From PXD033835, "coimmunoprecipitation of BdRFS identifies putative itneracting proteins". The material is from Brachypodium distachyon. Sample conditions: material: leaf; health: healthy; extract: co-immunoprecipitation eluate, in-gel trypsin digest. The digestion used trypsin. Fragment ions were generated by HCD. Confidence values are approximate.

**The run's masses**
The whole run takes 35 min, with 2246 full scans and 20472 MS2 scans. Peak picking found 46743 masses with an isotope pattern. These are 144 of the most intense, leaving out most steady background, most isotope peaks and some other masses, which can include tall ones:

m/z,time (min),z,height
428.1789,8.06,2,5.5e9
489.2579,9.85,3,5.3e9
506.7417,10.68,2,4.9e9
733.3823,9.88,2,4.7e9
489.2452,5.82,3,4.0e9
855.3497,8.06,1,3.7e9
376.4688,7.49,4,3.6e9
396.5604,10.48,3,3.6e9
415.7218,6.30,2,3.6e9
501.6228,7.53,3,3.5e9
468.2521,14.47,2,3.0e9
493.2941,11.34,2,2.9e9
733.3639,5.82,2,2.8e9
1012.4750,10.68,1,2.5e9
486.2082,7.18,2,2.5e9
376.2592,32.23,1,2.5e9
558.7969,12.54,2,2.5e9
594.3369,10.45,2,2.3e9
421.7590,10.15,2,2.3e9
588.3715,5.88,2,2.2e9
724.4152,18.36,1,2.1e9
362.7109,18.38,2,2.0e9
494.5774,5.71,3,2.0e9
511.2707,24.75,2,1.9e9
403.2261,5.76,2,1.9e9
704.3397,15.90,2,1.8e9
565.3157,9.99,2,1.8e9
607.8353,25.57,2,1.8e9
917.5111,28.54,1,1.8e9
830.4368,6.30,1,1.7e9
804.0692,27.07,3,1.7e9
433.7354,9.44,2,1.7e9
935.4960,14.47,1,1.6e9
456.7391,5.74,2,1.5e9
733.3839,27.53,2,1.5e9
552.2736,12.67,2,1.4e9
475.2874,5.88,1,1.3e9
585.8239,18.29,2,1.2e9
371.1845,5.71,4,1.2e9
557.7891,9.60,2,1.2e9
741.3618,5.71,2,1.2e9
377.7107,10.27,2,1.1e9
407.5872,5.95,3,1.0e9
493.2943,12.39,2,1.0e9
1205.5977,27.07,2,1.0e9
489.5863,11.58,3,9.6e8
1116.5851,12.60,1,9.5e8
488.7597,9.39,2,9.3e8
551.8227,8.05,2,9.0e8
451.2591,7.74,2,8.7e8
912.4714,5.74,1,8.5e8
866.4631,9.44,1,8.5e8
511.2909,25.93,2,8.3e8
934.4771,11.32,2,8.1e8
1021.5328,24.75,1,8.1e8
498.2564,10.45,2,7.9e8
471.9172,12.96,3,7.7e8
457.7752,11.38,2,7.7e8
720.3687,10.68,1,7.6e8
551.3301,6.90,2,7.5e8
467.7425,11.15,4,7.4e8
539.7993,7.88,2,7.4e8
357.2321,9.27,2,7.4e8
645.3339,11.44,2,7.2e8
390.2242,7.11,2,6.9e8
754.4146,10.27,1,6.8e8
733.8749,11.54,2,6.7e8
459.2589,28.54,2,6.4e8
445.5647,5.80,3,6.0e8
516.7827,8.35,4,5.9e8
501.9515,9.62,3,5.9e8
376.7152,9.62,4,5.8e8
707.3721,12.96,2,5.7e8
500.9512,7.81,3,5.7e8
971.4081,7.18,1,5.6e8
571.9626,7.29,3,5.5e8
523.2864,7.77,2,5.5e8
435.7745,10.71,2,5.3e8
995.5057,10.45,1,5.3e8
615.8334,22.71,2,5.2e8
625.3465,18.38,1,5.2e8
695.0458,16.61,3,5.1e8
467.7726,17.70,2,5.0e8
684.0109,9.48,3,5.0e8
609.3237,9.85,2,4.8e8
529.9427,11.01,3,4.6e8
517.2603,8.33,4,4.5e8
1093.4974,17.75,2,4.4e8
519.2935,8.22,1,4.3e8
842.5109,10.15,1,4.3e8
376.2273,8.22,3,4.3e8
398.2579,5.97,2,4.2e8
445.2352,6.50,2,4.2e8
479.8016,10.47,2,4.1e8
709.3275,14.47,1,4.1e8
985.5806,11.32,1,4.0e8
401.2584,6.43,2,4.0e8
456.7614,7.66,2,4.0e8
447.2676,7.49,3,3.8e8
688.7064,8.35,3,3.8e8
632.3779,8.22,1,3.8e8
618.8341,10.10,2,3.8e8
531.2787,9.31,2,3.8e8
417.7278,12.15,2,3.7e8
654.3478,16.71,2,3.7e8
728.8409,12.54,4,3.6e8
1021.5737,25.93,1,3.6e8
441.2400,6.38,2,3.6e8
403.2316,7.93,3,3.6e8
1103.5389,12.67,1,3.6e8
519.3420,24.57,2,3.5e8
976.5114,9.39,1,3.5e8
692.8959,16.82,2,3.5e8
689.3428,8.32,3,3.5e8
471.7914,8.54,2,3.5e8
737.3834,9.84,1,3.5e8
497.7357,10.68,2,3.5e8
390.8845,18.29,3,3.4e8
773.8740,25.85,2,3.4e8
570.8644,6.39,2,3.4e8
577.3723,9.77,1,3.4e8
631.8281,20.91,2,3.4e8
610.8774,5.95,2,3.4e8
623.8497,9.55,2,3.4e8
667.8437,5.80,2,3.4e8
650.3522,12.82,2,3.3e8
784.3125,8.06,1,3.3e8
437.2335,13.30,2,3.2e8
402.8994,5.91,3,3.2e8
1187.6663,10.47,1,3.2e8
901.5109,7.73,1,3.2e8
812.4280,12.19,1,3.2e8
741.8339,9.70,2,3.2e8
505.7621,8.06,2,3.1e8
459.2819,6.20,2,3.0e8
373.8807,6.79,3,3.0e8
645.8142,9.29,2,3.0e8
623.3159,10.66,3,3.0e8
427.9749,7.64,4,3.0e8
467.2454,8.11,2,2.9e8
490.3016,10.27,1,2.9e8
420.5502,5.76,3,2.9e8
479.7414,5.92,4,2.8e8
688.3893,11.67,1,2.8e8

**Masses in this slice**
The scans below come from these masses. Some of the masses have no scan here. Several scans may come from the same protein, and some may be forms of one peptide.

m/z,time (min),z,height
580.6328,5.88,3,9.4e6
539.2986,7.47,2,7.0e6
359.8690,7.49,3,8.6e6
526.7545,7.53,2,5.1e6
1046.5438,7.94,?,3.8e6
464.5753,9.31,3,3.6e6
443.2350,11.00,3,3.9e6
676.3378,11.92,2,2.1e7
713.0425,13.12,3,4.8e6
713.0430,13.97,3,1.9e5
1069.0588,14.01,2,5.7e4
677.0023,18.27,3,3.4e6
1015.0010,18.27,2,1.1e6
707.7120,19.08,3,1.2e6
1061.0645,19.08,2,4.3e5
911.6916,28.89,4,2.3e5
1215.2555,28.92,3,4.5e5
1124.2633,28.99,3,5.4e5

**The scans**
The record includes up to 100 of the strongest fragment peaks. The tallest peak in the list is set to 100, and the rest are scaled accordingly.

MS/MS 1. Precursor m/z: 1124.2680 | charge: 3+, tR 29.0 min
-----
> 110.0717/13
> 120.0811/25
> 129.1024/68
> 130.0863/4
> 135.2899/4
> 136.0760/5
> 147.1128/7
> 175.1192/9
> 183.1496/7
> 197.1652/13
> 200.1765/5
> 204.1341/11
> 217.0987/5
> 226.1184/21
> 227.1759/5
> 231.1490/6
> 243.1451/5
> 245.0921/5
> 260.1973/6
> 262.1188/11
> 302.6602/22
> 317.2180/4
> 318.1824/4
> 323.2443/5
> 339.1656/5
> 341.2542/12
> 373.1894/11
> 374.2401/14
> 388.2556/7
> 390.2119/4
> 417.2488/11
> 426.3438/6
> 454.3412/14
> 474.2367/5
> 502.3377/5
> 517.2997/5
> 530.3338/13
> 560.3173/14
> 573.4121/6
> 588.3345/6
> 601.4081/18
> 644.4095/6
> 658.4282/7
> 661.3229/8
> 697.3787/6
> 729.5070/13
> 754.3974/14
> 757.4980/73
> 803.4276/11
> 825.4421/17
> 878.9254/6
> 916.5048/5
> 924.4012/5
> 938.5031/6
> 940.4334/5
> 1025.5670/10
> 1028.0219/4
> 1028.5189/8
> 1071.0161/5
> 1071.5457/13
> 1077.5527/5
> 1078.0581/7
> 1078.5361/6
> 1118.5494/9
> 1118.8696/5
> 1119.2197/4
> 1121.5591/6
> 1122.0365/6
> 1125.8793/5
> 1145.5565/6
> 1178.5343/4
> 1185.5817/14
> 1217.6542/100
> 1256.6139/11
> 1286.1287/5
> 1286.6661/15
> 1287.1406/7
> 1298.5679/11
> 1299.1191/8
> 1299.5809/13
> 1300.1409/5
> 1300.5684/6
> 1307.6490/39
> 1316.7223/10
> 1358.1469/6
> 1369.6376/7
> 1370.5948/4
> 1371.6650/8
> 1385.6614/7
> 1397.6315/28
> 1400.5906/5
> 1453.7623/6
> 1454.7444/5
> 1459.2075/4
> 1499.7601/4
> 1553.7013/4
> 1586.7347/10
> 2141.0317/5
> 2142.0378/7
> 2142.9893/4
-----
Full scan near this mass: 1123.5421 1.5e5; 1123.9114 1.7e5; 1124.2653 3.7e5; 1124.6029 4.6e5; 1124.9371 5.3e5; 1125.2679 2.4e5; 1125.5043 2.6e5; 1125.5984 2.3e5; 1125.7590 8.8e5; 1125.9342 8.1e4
Hits:
1) KVILFGVPGAFTPTC(+57.02)SNQHVPGFISQAEQLK | very high
From: Glutaredoxin-dependent peroxiredoxin (LOC100834317, I1HQB6)
Peak annotations:
ion	m/z
immonium H	110.0717
immonium F	120.0811
y1-H2O	129.1024
y1-NH3	130.0863
y1	147.1128
a2	200.1765
internal PGA	226.1184
y2	260.1973
internal LFG	318.1824
b3-H2O	323.2443
b3	341.2542
internal PGAF	373.1894
y3	388.2556
internal LFGV	417.2488
a4	426.3438
b4	454.3412
internal PGAFT	474.2367
y4	517.2997
a5	573.4121
y5	588.3345
b5	601.4081
b6	658.4282
a7	729.5070
b7	757.4980
y7	803.4276
y8	916.5048
b19++	1028.0219
b19++ isotope	1028.5189
y19++	1071.0161
b20++	1077.5527
b20++ isotope	1078.0581
y20++	1121.5591
y11	1217.6542
y24-NH3++	1299.1191
y24++	1307.6490
y12	1316.7223
y26++	1385.6614
y13	1453.7623
y27++	1459.2075
y19	2141.0317
y19 isotope	2142.0378

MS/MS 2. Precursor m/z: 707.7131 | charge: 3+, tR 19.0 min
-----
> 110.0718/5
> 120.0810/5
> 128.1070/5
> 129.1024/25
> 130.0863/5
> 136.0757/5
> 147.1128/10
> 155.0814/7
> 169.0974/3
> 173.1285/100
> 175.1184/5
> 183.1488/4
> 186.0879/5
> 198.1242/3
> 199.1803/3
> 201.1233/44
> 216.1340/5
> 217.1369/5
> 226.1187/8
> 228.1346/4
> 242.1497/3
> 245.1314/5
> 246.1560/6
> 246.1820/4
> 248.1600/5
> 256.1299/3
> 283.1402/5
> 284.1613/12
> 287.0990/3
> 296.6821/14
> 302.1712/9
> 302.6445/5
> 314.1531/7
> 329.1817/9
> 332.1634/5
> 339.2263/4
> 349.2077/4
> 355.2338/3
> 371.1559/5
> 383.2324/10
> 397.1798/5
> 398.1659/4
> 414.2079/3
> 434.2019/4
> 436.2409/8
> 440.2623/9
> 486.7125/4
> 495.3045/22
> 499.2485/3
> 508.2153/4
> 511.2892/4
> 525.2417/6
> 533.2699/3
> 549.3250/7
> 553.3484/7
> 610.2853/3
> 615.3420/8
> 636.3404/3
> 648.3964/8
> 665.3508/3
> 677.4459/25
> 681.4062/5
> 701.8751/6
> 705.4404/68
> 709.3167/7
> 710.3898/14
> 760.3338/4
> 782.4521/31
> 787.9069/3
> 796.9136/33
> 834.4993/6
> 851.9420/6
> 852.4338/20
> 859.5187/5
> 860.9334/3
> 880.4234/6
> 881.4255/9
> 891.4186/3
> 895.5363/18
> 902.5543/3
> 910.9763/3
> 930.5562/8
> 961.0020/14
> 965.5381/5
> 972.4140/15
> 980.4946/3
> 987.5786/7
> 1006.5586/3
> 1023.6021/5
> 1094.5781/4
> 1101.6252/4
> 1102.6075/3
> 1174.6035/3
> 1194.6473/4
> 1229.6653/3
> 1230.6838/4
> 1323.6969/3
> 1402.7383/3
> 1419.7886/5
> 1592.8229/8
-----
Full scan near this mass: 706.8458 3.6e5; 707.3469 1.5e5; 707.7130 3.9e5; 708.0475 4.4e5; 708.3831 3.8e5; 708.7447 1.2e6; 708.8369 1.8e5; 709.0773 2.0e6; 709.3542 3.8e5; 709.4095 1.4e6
Hits:
1) TVTVQPASDKEMSVVLSTTK | very high
From: Ribosomal eL28/Mak16 domain-containing protein (LOC100839094, I1HQT2)
Peak annotations:
ion	m/z
y1-H2O	129.1024
y1-NH3	130.0863
y1	147.1128
a2	173.1285
b2	201.1233
y2	248.1600
internal PAS	256.1299
b3-H2O	284.1613
b3	302.1712
internal TVQ	329.1817
y3	349.2077
internal PASD	371.1559
b4-H2O	383.2324
y4	436.2409
internal PASDK	499.2485
b5-H2O	511.2892
y5	549.3250
y6	648.3964
y15-H2O++	787.9069
y15++	796.9136
y8	834.4993
y16-H2O++	851.9420
y16-NH3++	852.4338
y18++	961.0020
y9	965.5381
y10	1094.5781
y15	1592.8229

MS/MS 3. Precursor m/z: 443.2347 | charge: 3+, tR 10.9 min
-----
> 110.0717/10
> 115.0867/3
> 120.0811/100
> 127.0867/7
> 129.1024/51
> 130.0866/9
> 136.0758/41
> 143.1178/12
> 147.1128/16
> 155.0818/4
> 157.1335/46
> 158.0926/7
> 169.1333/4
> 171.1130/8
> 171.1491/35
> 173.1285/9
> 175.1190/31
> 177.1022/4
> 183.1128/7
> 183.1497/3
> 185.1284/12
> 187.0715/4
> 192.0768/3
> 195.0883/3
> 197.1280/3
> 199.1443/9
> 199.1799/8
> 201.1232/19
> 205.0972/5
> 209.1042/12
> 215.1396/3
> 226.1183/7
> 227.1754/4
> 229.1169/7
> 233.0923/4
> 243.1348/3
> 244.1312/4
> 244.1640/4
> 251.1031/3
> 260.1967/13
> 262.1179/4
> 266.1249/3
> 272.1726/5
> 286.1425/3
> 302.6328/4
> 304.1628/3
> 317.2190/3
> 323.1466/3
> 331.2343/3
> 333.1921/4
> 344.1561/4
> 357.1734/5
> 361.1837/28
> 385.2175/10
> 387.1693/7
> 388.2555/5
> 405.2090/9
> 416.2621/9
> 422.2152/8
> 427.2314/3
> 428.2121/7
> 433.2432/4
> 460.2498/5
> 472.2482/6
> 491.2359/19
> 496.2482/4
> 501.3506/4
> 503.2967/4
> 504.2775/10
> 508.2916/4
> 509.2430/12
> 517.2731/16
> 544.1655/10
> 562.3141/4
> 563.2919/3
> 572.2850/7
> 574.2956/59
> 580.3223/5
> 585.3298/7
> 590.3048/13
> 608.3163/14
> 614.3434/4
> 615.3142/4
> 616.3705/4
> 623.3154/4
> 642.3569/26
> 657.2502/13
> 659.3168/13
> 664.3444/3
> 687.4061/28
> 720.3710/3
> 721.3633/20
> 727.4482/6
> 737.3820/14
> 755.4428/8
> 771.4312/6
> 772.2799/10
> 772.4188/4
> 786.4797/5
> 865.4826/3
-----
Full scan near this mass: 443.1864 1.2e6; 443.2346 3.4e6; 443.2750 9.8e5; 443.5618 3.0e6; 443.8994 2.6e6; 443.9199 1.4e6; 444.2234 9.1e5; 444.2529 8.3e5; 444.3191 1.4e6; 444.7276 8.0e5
Hits:
1) AIYDKYGEAGLK | very high
From: J domain-containing protein (LOC100821453, A0A0Q3HEU6)
Peak annotations:
ion	m/z
y1-H2O	129.1024
y1-NH3	130.0866
immonium Y	136.0758
y1	147.1128
a2	157.1335
b2	185.1284
y2	260.1967
y3	317.2190
y4	388.2555
y8++	433.2432
y10++	572.2850
parent++	664.3444
y7	737.3820
y8	865.4826

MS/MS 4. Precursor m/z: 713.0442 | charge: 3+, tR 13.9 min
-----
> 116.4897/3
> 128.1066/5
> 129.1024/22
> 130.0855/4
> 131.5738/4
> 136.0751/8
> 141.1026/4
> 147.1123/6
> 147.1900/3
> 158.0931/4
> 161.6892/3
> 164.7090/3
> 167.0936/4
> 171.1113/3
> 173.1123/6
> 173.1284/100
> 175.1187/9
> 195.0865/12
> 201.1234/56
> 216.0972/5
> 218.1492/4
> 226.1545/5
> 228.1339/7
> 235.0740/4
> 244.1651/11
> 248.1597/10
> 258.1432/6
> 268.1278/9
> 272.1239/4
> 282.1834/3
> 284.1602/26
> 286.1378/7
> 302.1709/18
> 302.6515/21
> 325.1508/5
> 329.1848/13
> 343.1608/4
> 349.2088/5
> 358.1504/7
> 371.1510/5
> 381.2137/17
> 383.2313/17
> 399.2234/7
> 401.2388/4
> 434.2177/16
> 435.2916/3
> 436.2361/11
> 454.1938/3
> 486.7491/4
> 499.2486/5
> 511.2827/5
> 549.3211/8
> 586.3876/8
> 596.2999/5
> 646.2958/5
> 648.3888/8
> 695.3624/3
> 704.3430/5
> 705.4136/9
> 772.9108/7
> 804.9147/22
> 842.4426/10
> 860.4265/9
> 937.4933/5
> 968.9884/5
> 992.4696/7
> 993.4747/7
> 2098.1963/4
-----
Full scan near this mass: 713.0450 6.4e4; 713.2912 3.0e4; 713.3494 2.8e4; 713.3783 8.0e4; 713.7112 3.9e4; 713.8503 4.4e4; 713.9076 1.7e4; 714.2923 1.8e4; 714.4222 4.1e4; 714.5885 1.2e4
Relative to scan 2, this peptide measures about 15.99 Da heavier. Recurring here: scan 2's b2, b3, y1, y2, y3, y4, y5 and y6. Moved by the same mass, divided by the ion's charge: scan 2's y15++ to 804.9147, y18++ to 968.9884.
Hits:
1) TVTVQPASDKEM(+15.99)SVVLSTTK | very high
From: Ribosomal eL28/Mak16 domain-containing protein (LOC100839094, I1HQT2)
Peak annotations:
ion	m/z
y1-H2O	129.1024
y1-NH3	130.0855
y1	147.1123
a2	173.1284
b2	201.1234
internal VQ	228.1339
internal M(+15.99)S	235.0740
y2	248.1597
internal KE	258.1432
b3-H2O	284.1602
b3	302.1709
y3	349.2088
b4-H2O	383.2313
b4	401.2388
y4	436.2361
internal PASDK	499.2486
b5-H2O	511.2827
y5	549.3211
y6	648.3888
y15-CH4SO++	772.9108
y15++	804.9147
b16-H2O++	842.4426
y16-NH3++	860.4265
y18++	968.9884

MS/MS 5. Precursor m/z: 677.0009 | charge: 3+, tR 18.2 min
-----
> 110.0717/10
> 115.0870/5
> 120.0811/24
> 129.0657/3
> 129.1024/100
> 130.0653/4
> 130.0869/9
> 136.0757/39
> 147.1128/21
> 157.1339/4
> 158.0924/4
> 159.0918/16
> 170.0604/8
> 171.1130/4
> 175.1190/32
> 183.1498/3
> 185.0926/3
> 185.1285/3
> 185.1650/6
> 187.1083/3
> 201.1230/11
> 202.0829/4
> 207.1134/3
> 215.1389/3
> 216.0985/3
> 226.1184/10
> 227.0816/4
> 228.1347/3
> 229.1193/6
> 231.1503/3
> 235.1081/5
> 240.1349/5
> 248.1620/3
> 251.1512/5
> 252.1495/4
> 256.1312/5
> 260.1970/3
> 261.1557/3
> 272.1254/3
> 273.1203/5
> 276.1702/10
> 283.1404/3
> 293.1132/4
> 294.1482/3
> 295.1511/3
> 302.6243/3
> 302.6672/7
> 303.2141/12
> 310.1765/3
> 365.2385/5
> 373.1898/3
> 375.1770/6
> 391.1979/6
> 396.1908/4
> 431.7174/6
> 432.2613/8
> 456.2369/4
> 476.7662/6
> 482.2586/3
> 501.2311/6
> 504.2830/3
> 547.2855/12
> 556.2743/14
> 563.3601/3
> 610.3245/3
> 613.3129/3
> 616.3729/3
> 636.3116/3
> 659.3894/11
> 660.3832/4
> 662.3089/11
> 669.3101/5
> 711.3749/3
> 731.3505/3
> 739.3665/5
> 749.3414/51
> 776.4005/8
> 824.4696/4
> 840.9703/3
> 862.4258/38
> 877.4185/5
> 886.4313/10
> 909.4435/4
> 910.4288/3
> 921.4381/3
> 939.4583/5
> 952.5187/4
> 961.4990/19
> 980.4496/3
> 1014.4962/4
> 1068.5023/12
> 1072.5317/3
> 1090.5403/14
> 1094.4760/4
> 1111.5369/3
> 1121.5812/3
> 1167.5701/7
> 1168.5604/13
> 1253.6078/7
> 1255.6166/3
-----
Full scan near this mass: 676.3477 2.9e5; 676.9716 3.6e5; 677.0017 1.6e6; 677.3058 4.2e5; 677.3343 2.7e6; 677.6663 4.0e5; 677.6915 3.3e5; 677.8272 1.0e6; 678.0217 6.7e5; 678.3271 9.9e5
Hits:
1) FKDISNAYEVLSDDEKR | very high
From: J domain-containing protein (LOC100821453, A0A0Q3HEU6)
Peak annotations:
ion	m/z
immonium F	120.0811
immonium Y	136.0757
y1-NH3	158.0924
y1	175.1190
internal IS	201.1230
internal SN	202.0829
internal AY-CO	207.1134
internal DI	229.1193
internal AY	235.1081
internal SNA	273.1203
b2	276.1702
internal YE	293.1132
y2	303.2141
b3-H2O	373.1898
y6++	375.1770
b3	391.1979
y7++	431.7174
y3	432.2613
b4	504.2830
y4	547.2855
y5	662.3089
y6	749.3414
b7	776.4005
y7	862.4258
y15++	877.4185
b8-H2O	921.4381
b8	939.4583
y8	961.4990
b9	1068.5023
y9-H2O	1072.5317
y9	1090.5403
b10	1167.5701
y10	1253.6078

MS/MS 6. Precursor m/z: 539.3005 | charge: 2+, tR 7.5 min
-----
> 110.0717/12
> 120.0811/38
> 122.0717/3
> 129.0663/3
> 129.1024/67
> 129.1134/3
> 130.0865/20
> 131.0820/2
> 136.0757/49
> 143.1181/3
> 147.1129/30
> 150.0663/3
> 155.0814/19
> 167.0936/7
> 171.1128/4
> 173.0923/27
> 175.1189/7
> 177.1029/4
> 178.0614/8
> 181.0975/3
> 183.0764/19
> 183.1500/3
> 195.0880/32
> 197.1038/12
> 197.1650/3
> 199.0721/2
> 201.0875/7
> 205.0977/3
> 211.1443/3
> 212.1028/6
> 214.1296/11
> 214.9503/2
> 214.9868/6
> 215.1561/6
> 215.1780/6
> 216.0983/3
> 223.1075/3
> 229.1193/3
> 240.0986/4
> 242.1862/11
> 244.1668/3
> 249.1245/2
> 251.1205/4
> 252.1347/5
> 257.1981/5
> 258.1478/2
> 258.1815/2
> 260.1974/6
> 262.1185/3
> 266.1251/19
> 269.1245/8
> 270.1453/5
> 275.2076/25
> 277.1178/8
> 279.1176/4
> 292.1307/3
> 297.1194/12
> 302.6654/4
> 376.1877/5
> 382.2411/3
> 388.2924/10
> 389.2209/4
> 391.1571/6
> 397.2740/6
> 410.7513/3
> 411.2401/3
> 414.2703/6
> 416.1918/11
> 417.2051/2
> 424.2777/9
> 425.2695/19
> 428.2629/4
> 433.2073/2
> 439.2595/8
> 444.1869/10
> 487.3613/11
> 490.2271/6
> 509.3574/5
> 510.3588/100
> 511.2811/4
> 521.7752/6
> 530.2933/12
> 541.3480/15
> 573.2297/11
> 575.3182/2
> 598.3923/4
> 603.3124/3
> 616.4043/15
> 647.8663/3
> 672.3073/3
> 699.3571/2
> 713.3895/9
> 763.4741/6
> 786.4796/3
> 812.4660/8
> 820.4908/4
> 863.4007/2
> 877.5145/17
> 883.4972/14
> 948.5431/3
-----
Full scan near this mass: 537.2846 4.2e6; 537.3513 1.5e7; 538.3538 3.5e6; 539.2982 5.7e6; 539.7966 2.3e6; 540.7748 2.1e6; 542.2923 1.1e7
Hits:
1) EAGGFEVIKK | very high
From: Glutamine synthetase (LOC100824429, I1H7X9)
Peak annotations:
ion	m/z
immonium F	120.0811
y1-H2O	129.1024
y1-NH3	130.0865
y1	147.1129
a2	173.0923
b2-H2O	183.0764
b2	201.0875
b3-H2O	240.0986
y2-H2O	257.1981
y2-NH3	258.1815
internal GGF	262.1185
y2	275.2076
b4-H2O	297.1194
internal FEV	376.1877
y6++	382.2411
y3	388.2924
y7++	410.7513
internal GFEV	433.2073
y8++	439.2595
b5-H2O	444.1869
y4	487.3613
parent-H2O++	530.2933
b6-H2O	573.2297
y5-H2O	598.3923
y5	616.4043
b7-H2O	672.3073
y6	763.4741
y7	820.4908
y8	877.5145
y9	948.5431

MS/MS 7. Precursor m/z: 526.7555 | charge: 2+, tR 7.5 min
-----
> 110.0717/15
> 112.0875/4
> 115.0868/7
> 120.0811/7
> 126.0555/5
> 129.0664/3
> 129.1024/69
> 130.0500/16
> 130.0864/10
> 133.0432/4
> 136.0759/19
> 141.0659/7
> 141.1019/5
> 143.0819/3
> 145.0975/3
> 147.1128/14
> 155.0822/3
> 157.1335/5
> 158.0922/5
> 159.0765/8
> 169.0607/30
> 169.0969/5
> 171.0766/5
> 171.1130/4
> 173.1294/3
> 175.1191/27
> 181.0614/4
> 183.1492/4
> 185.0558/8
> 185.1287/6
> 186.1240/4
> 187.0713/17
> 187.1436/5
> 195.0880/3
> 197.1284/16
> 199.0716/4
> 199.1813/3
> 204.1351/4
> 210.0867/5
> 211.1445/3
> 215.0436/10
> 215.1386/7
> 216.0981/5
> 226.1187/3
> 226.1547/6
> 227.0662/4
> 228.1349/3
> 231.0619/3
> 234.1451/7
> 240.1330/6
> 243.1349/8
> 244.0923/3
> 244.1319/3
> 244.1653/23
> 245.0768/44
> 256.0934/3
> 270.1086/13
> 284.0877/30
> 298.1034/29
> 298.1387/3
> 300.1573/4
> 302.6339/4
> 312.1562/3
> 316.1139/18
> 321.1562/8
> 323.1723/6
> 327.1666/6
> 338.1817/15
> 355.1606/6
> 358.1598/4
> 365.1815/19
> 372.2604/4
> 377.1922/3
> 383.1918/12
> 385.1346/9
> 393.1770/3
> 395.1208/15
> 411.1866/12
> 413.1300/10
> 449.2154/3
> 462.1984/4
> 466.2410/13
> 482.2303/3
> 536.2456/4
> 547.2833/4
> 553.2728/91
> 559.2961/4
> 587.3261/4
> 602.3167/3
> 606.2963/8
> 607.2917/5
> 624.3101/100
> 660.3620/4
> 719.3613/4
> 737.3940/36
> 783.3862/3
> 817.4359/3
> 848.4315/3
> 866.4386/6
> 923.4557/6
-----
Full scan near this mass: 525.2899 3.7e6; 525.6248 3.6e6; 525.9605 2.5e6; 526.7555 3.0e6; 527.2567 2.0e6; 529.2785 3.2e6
Hits:
1) EGELASQYR | very high
From: Formate dehydrogenase, mitochondrial (LOC100830190, I1GYL4)
Peak annotations:
ion	m/z
immonium R-NH3	112.0875
immonium Y	136.0759
internal LA-CO	157.1335
y1-NH3	158.0922
a2	159.0765
b2-H2O	169.0607
y1	175.1191
internal LA	185.1287
b2	187.0713
internal EL-CO	215.1386
internal SQ	216.0981
internal EL	243.1349
b3-H2O	298.1034
internal GEL	300.1573
b3	316.1139
y2-NH3	321.1562
y2	338.1817
b4-H2O	411.1866
y3-NH3	449.2154
y3	466.2410
y4-NH3	536.2456
y4	553.2728
y5-H2O	606.2963
y5	624.3101
y6	737.3940
y7-H2O	848.4315
y7	866.4386
y8	923.4557

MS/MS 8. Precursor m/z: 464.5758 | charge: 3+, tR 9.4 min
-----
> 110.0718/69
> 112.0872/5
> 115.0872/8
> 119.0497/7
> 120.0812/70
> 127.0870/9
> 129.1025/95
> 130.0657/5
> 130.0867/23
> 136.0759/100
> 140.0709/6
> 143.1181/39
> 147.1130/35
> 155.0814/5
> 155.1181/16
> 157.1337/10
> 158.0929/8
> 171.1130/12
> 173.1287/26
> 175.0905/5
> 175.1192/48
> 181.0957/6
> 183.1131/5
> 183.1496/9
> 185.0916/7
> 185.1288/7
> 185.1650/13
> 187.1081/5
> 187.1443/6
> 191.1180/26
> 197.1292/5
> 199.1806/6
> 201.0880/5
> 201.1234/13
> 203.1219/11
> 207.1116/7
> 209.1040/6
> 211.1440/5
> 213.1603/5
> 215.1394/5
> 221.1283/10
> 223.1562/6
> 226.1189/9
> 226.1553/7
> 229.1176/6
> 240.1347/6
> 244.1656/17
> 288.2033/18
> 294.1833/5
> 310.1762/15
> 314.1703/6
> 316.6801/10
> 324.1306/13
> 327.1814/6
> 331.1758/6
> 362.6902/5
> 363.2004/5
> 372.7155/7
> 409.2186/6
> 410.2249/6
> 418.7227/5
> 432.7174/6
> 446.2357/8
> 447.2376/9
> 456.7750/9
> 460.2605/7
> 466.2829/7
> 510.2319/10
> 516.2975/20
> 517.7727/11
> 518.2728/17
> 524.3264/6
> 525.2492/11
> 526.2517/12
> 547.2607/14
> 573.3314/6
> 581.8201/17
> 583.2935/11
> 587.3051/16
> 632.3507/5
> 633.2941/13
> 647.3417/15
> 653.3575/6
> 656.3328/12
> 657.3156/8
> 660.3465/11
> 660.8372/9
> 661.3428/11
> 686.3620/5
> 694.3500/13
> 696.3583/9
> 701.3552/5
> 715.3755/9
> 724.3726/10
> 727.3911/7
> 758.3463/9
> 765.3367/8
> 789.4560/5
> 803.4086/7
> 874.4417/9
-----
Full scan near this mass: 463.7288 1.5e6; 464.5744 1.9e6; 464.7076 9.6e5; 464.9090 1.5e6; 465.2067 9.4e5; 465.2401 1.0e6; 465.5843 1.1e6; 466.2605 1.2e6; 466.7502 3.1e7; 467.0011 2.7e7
Hits:
1) AFGRDIVDAHYK | very high
From: Glutamine synthetase (LOC100824429, I1H7X9)
Peak annotations:
ion	m/z
immonium H	110.0718
immonium R-NH3	112.0872
immonium F	120.0812
y1-H2O	129.1025
y1-NH3	130.0867
immonium Y	136.0759
y1	147.1130
a2	191.1180
y2	310.1762
internal DAH	324.1306
y3	447.2376
y4	518.2728
b5	547.2607
y10++	587.3051
a6	632.3507
y5	633.2941
b6	660.3465
y11++	660.8372
y11++ isotope	661.3428
parent++	696.3583
b8	874.4417

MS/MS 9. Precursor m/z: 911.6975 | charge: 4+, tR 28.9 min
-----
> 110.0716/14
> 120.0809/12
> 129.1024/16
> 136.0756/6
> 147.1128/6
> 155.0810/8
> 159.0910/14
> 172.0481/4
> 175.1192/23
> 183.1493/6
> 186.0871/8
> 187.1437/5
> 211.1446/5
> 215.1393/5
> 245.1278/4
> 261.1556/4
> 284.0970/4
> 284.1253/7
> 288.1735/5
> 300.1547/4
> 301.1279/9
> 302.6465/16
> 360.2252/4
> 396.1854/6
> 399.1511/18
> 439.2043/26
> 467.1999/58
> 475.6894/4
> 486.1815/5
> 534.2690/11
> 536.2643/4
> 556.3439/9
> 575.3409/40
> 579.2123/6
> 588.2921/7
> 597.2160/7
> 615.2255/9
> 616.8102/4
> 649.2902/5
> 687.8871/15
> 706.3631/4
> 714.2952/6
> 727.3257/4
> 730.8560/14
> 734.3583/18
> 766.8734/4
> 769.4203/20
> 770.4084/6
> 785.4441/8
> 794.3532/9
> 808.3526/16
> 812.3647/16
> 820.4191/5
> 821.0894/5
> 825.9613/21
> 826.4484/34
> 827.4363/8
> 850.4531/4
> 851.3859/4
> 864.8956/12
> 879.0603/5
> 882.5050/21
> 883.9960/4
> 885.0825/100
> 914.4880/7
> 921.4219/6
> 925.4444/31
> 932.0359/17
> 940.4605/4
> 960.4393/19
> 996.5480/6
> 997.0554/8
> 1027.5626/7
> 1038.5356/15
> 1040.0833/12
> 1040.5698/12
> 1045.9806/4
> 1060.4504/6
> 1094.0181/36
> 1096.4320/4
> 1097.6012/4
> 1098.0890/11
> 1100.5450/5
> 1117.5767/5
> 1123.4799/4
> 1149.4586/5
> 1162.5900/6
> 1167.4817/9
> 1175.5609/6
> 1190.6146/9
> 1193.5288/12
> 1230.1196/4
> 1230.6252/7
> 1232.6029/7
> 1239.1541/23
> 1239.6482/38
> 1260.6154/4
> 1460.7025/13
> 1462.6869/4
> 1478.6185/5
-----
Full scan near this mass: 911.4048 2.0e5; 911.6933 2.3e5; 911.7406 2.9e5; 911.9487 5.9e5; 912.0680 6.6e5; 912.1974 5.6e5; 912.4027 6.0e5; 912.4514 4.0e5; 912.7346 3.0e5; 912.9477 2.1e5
Hits:
1) WNYDGSSTGQAPGEDSEVILYPQAIFKDPFRR | high
From: Glutamine synthetase (LOC100824429, I1H7X9)
Peak annotations:
ion	m/z
immonium F	120.0809
immonium Y	136.0756
immonium W	159.0910
y1	175.1192
internal PGE	284.1253
y4++	288.1735
b2	301.1279
internal PGED	399.1511
internal PGEDS	486.1815
y4	575.3409
b4	579.2123
internal PGEDSE	615.2255
y11++	687.8871
y12++	769.4203
y13++	825.9613
y21+++	826.4484
y14++	882.5050
y15++	932.0359
y16++	996.5480
y16++ isotope	997.0554
y17++	1040.0833
b10	1096.4320
y18++	1097.6012
b11-H2O	1149.4586
b11	1167.4817
y20++	1190.6146
y21-H2O++	1230.1196
y21-NH3++	1230.6252
y21++	1239.1541
y21++ isotope	1239.6482

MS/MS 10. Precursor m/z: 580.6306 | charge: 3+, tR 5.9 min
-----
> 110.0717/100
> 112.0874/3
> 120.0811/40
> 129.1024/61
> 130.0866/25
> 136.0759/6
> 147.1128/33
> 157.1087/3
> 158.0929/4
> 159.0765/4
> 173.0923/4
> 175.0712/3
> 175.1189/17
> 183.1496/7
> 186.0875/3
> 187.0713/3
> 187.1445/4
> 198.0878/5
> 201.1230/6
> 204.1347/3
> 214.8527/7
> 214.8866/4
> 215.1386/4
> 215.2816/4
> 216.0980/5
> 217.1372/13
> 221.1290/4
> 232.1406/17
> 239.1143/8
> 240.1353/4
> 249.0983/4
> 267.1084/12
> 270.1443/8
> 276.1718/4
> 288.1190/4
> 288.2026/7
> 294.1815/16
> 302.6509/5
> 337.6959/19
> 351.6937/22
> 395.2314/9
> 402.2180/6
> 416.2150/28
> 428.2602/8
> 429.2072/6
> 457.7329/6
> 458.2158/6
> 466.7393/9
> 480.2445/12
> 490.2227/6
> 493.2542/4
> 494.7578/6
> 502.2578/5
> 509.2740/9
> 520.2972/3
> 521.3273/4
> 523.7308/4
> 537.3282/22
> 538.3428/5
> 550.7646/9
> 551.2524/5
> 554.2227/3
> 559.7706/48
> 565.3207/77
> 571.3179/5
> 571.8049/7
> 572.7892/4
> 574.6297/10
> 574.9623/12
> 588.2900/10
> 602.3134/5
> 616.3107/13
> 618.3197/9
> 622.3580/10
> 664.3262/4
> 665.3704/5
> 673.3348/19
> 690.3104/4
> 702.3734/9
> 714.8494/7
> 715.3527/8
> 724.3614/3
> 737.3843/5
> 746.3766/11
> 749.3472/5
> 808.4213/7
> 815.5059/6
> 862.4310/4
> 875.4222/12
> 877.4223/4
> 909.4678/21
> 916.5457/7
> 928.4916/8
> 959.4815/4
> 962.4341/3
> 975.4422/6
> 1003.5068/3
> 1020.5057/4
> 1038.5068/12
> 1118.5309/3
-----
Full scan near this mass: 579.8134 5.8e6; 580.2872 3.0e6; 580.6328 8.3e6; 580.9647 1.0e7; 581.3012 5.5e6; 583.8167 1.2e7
Hits:
1) RLTGHHETADINTFK | very high
From: Glutamine synthetase (LOC100824429, I1H7X9)
Peak annotations:
ion	m/z
immonium H	110.0717
immonium R-NH3	112.0874
immonium F	120.0811
y1-H2O	129.1024
y1-NH3	130.0866
y1	147.1128
internal TG	159.0765
internal TA	173.0923
internal AD	187.0713
internal LT-CO	187.1445
internal NT-H2O	198.0878
internal LT	215.1386
internal NT	216.0980
internal HE-CO	239.1143
internal HE-H2O	249.0983
internal HE	267.1084
y2-H2O	276.1718
internal TAD	288.1190
y2	294.1815
b6++	351.6937
y3	395.2314
b7++	416.2150
b4	428.2602
b8-H2O++	457.7329
b8++	466.7393
b9-H2O++	493.2542
b9++	502.2578
y4	509.2740
a5	537.3282
b10-H2O++	550.7646
b10-NH3++	551.2524
b10++	559.7706
b5	565.3207
parent-H2O+++	574.6297
parent-NH3+++	574.9623
y10++	588.2900
b11++	616.3107
y5	622.3580
b12-H2O++	664.3262
b12++	673.3348
b6	702.3734
b13-H2O++	714.8494
b13-H2O++ isotope	715.3527
y6	737.3843
y7	808.4213
y8	909.4678
b9	1003.5068
y9-H2O	1020.5057
y9	1038.5068
b10	1118.5309

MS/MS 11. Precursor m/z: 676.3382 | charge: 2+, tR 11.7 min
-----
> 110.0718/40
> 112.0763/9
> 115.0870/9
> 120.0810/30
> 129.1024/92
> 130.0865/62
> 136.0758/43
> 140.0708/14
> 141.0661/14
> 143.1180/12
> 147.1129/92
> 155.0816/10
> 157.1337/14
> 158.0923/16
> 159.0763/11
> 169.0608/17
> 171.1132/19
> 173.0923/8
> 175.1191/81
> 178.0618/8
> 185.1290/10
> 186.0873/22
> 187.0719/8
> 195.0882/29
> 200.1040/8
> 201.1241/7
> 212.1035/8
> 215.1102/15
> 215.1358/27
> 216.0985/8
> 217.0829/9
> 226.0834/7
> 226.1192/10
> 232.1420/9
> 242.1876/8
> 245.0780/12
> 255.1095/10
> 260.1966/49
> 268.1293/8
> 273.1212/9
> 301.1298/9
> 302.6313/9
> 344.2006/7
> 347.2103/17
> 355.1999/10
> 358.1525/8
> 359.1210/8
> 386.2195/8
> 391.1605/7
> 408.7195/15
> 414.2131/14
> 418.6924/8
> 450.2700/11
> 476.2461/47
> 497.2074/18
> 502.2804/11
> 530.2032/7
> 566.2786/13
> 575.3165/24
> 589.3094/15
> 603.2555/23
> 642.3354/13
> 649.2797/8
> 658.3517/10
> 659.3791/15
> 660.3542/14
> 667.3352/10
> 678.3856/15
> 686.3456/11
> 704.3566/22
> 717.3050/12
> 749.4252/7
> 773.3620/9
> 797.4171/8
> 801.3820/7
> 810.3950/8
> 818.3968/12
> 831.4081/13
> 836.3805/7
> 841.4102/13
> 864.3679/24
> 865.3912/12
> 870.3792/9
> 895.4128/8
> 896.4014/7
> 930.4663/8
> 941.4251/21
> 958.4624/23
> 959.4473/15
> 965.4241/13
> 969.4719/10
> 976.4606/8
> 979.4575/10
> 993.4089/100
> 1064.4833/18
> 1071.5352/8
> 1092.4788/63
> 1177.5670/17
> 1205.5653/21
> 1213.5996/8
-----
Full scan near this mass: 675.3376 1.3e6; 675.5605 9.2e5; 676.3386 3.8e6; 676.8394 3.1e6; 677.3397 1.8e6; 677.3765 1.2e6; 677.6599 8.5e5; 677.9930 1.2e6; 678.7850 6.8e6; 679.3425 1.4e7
Hits:
1) AMREDGGFEVIK | high
From: Glutamine synthetase (LOC100842712, I1J2T4)
Peak annotations:
ion	m/z
immonium F	120.0810
y1-H2O	129.1024
y1-NH3	130.0865
y1	147.1129
y2-H2O	242.1876
y2	260.1966
internal EDGG	359.1210
internal GGFE	391.1605
b9++	497.2074
b5	603.2555
parent-H2O++	667.3352
b7	717.3050
y7	749.4252
b8	864.3679
y9-NH3	976.4606
b9	993.4089
a10	1064.4833
b10	1092.4788
a11	1177.5670
b11	1205.5653

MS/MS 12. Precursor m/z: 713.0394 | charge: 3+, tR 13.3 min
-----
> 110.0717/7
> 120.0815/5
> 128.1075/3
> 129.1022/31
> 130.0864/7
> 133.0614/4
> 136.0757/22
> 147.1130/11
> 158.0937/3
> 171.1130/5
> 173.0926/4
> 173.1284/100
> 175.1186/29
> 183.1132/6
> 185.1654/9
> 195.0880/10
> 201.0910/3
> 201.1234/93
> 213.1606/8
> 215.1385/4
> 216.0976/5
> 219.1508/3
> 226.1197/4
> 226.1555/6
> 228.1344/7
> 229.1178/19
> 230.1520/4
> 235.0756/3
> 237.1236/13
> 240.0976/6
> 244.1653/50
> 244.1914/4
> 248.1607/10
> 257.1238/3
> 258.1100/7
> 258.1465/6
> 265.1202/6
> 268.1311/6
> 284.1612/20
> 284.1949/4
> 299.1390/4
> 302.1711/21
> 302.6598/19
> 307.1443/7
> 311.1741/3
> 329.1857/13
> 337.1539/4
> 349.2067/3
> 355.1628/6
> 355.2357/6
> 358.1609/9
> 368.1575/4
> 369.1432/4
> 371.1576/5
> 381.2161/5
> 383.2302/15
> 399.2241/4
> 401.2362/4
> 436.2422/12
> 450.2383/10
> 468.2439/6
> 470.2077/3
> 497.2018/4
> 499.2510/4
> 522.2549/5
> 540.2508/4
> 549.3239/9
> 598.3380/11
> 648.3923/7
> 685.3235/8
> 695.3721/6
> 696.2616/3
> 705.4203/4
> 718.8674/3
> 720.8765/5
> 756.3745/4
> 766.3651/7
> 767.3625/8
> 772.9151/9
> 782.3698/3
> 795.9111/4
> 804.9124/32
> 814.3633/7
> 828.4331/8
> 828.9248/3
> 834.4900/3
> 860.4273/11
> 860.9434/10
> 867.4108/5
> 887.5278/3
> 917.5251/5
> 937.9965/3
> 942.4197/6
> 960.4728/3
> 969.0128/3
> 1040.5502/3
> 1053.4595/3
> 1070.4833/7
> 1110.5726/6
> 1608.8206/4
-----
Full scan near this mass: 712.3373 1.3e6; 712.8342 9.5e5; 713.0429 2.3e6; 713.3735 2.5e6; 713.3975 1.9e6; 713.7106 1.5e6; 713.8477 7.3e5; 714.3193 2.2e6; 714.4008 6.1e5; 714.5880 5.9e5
The same precursor as scan 4. The peaks in common include that scan's b4, y1, y2, y3, y4, y5, y6 and y15++.
Hits:
1) TVTVQPASDKEM(+15.99)SVVLSTTK | very high
From: Ribosomal eL28/Mak16 domain-containing protein (LOC100839094, I1HQT2)
Peak annotations:
ion	m/z
y1-H2O	129.1022
y1-NH3	130.0864
y1	147.1130
a2	173.1284
b2-H2O	183.1132
internal VL-CO	185.1654
b2	201.1234
internal VL	213.1606
internal QP	226.1197
internal VQ	228.1344
y2-H2O	230.1520
internal M(+15.99)S	235.0756
y2	248.1607
internal KE	258.1465
b3-H2O	284.1612
b3	302.1711
y3	349.2067
internal PASD	371.1576
b4-H2O	383.2302
b4	401.2362
y4	436.2422
internal PASDK	499.2510
y5	549.3239
y6	648.3923
y13++	720.8765
y14++	756.3745
y15-CH4SO++	772.9151
y15-H2O++	795.9111
y15++	804.9124
y8	834.4900
y16-NH3++	860.4273
y9-CH4SO	917.5251
y18-NH3++	960.4728
y10	1110.5726
y15	1608.8206

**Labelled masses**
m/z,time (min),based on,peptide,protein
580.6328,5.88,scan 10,RLTGHHETADINTFK,Glutamine synthetase (I1H7X9)
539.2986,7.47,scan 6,EAGGFEVIKK,Glutamine synthetase (I1H7X9)
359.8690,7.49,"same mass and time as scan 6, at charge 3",EAGGFEVIKK,Glutamine synthetase (I1H7X9)
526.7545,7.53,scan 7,EGELASQYR,"Formate dehydrogenase, mitochondrial (I1GYL4)"
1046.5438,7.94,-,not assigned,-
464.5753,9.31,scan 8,AFGRDIVDAHYK,Glutamine synthetase (I1H7X9)
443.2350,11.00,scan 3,AIYDKYGEAGLK,J domain-containing protein (A0A0Q3HEU6)
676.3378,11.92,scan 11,AMREDGGFEVIK,Glutamine synthetase (I1J2T4)
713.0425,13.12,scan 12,TVTVQPASDKEM(+15.99)SVVLSTTK,Ribosomal eL28/Mak16 domain-containing protein (I1HQT2)
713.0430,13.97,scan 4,TVTVQPASDKEM(+15.99)SVVLSTTK,Ribosomal eL28/Mak16 domain-containing protein (I1HQT2)
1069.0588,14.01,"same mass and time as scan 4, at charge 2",TVTVQPASDKEM(+15.99)SVVLSTTK,Ribosomal eL28/Mak16 domain-containing protein (I1HQT2)
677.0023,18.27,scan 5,FKDISNAYEVLSDDEKR,J domain-containing protein (A0A0Q3HEU6)
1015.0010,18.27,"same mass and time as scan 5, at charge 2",FKDISNAYEVLSDDEKR,J domain-containing protein (A0A0Q3HEU6)
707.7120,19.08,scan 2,TVTVQPASDKEMSVVLSTTK,Ribosomal eL28/Mak16 domain-containing protein (I1HQT2)
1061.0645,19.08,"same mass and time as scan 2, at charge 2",TVTVQPASDKEMSVVLSTTK,Ribosomal eL28/Mak16 domain-containing protein (I1HQT2)
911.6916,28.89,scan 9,WNYDGSSTGQAPGEDSEVILYPQAIFKDPFRR,Glutamine synthetase (I1H7X9)
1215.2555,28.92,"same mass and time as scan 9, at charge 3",WNYDGSSTGQAPGEDSEVILYPQAIFKDPFRR,Glutamine synthetase (I1H7X9)
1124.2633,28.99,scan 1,KVILFGVPGAFTPTC(+57.02)SNQHVPGFISQAEQLK,Glutaredoxin-dependent peroxiredoxin (I1HQB6)

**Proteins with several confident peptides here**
- Scans 3 and 5: 2 peptides of J domain-containing protein (LOC100821453, A0A0Q3HEU6). These scans cover residues 178-206 of its 495 residues.
- Scans 6, 8, 9 and 10: 4 peptides of Glutamine synthetase (LOC100824429, I1H7X9). These scans cover residues 53-84, 166-177, 259-268 and 291-305 of its 354 residues.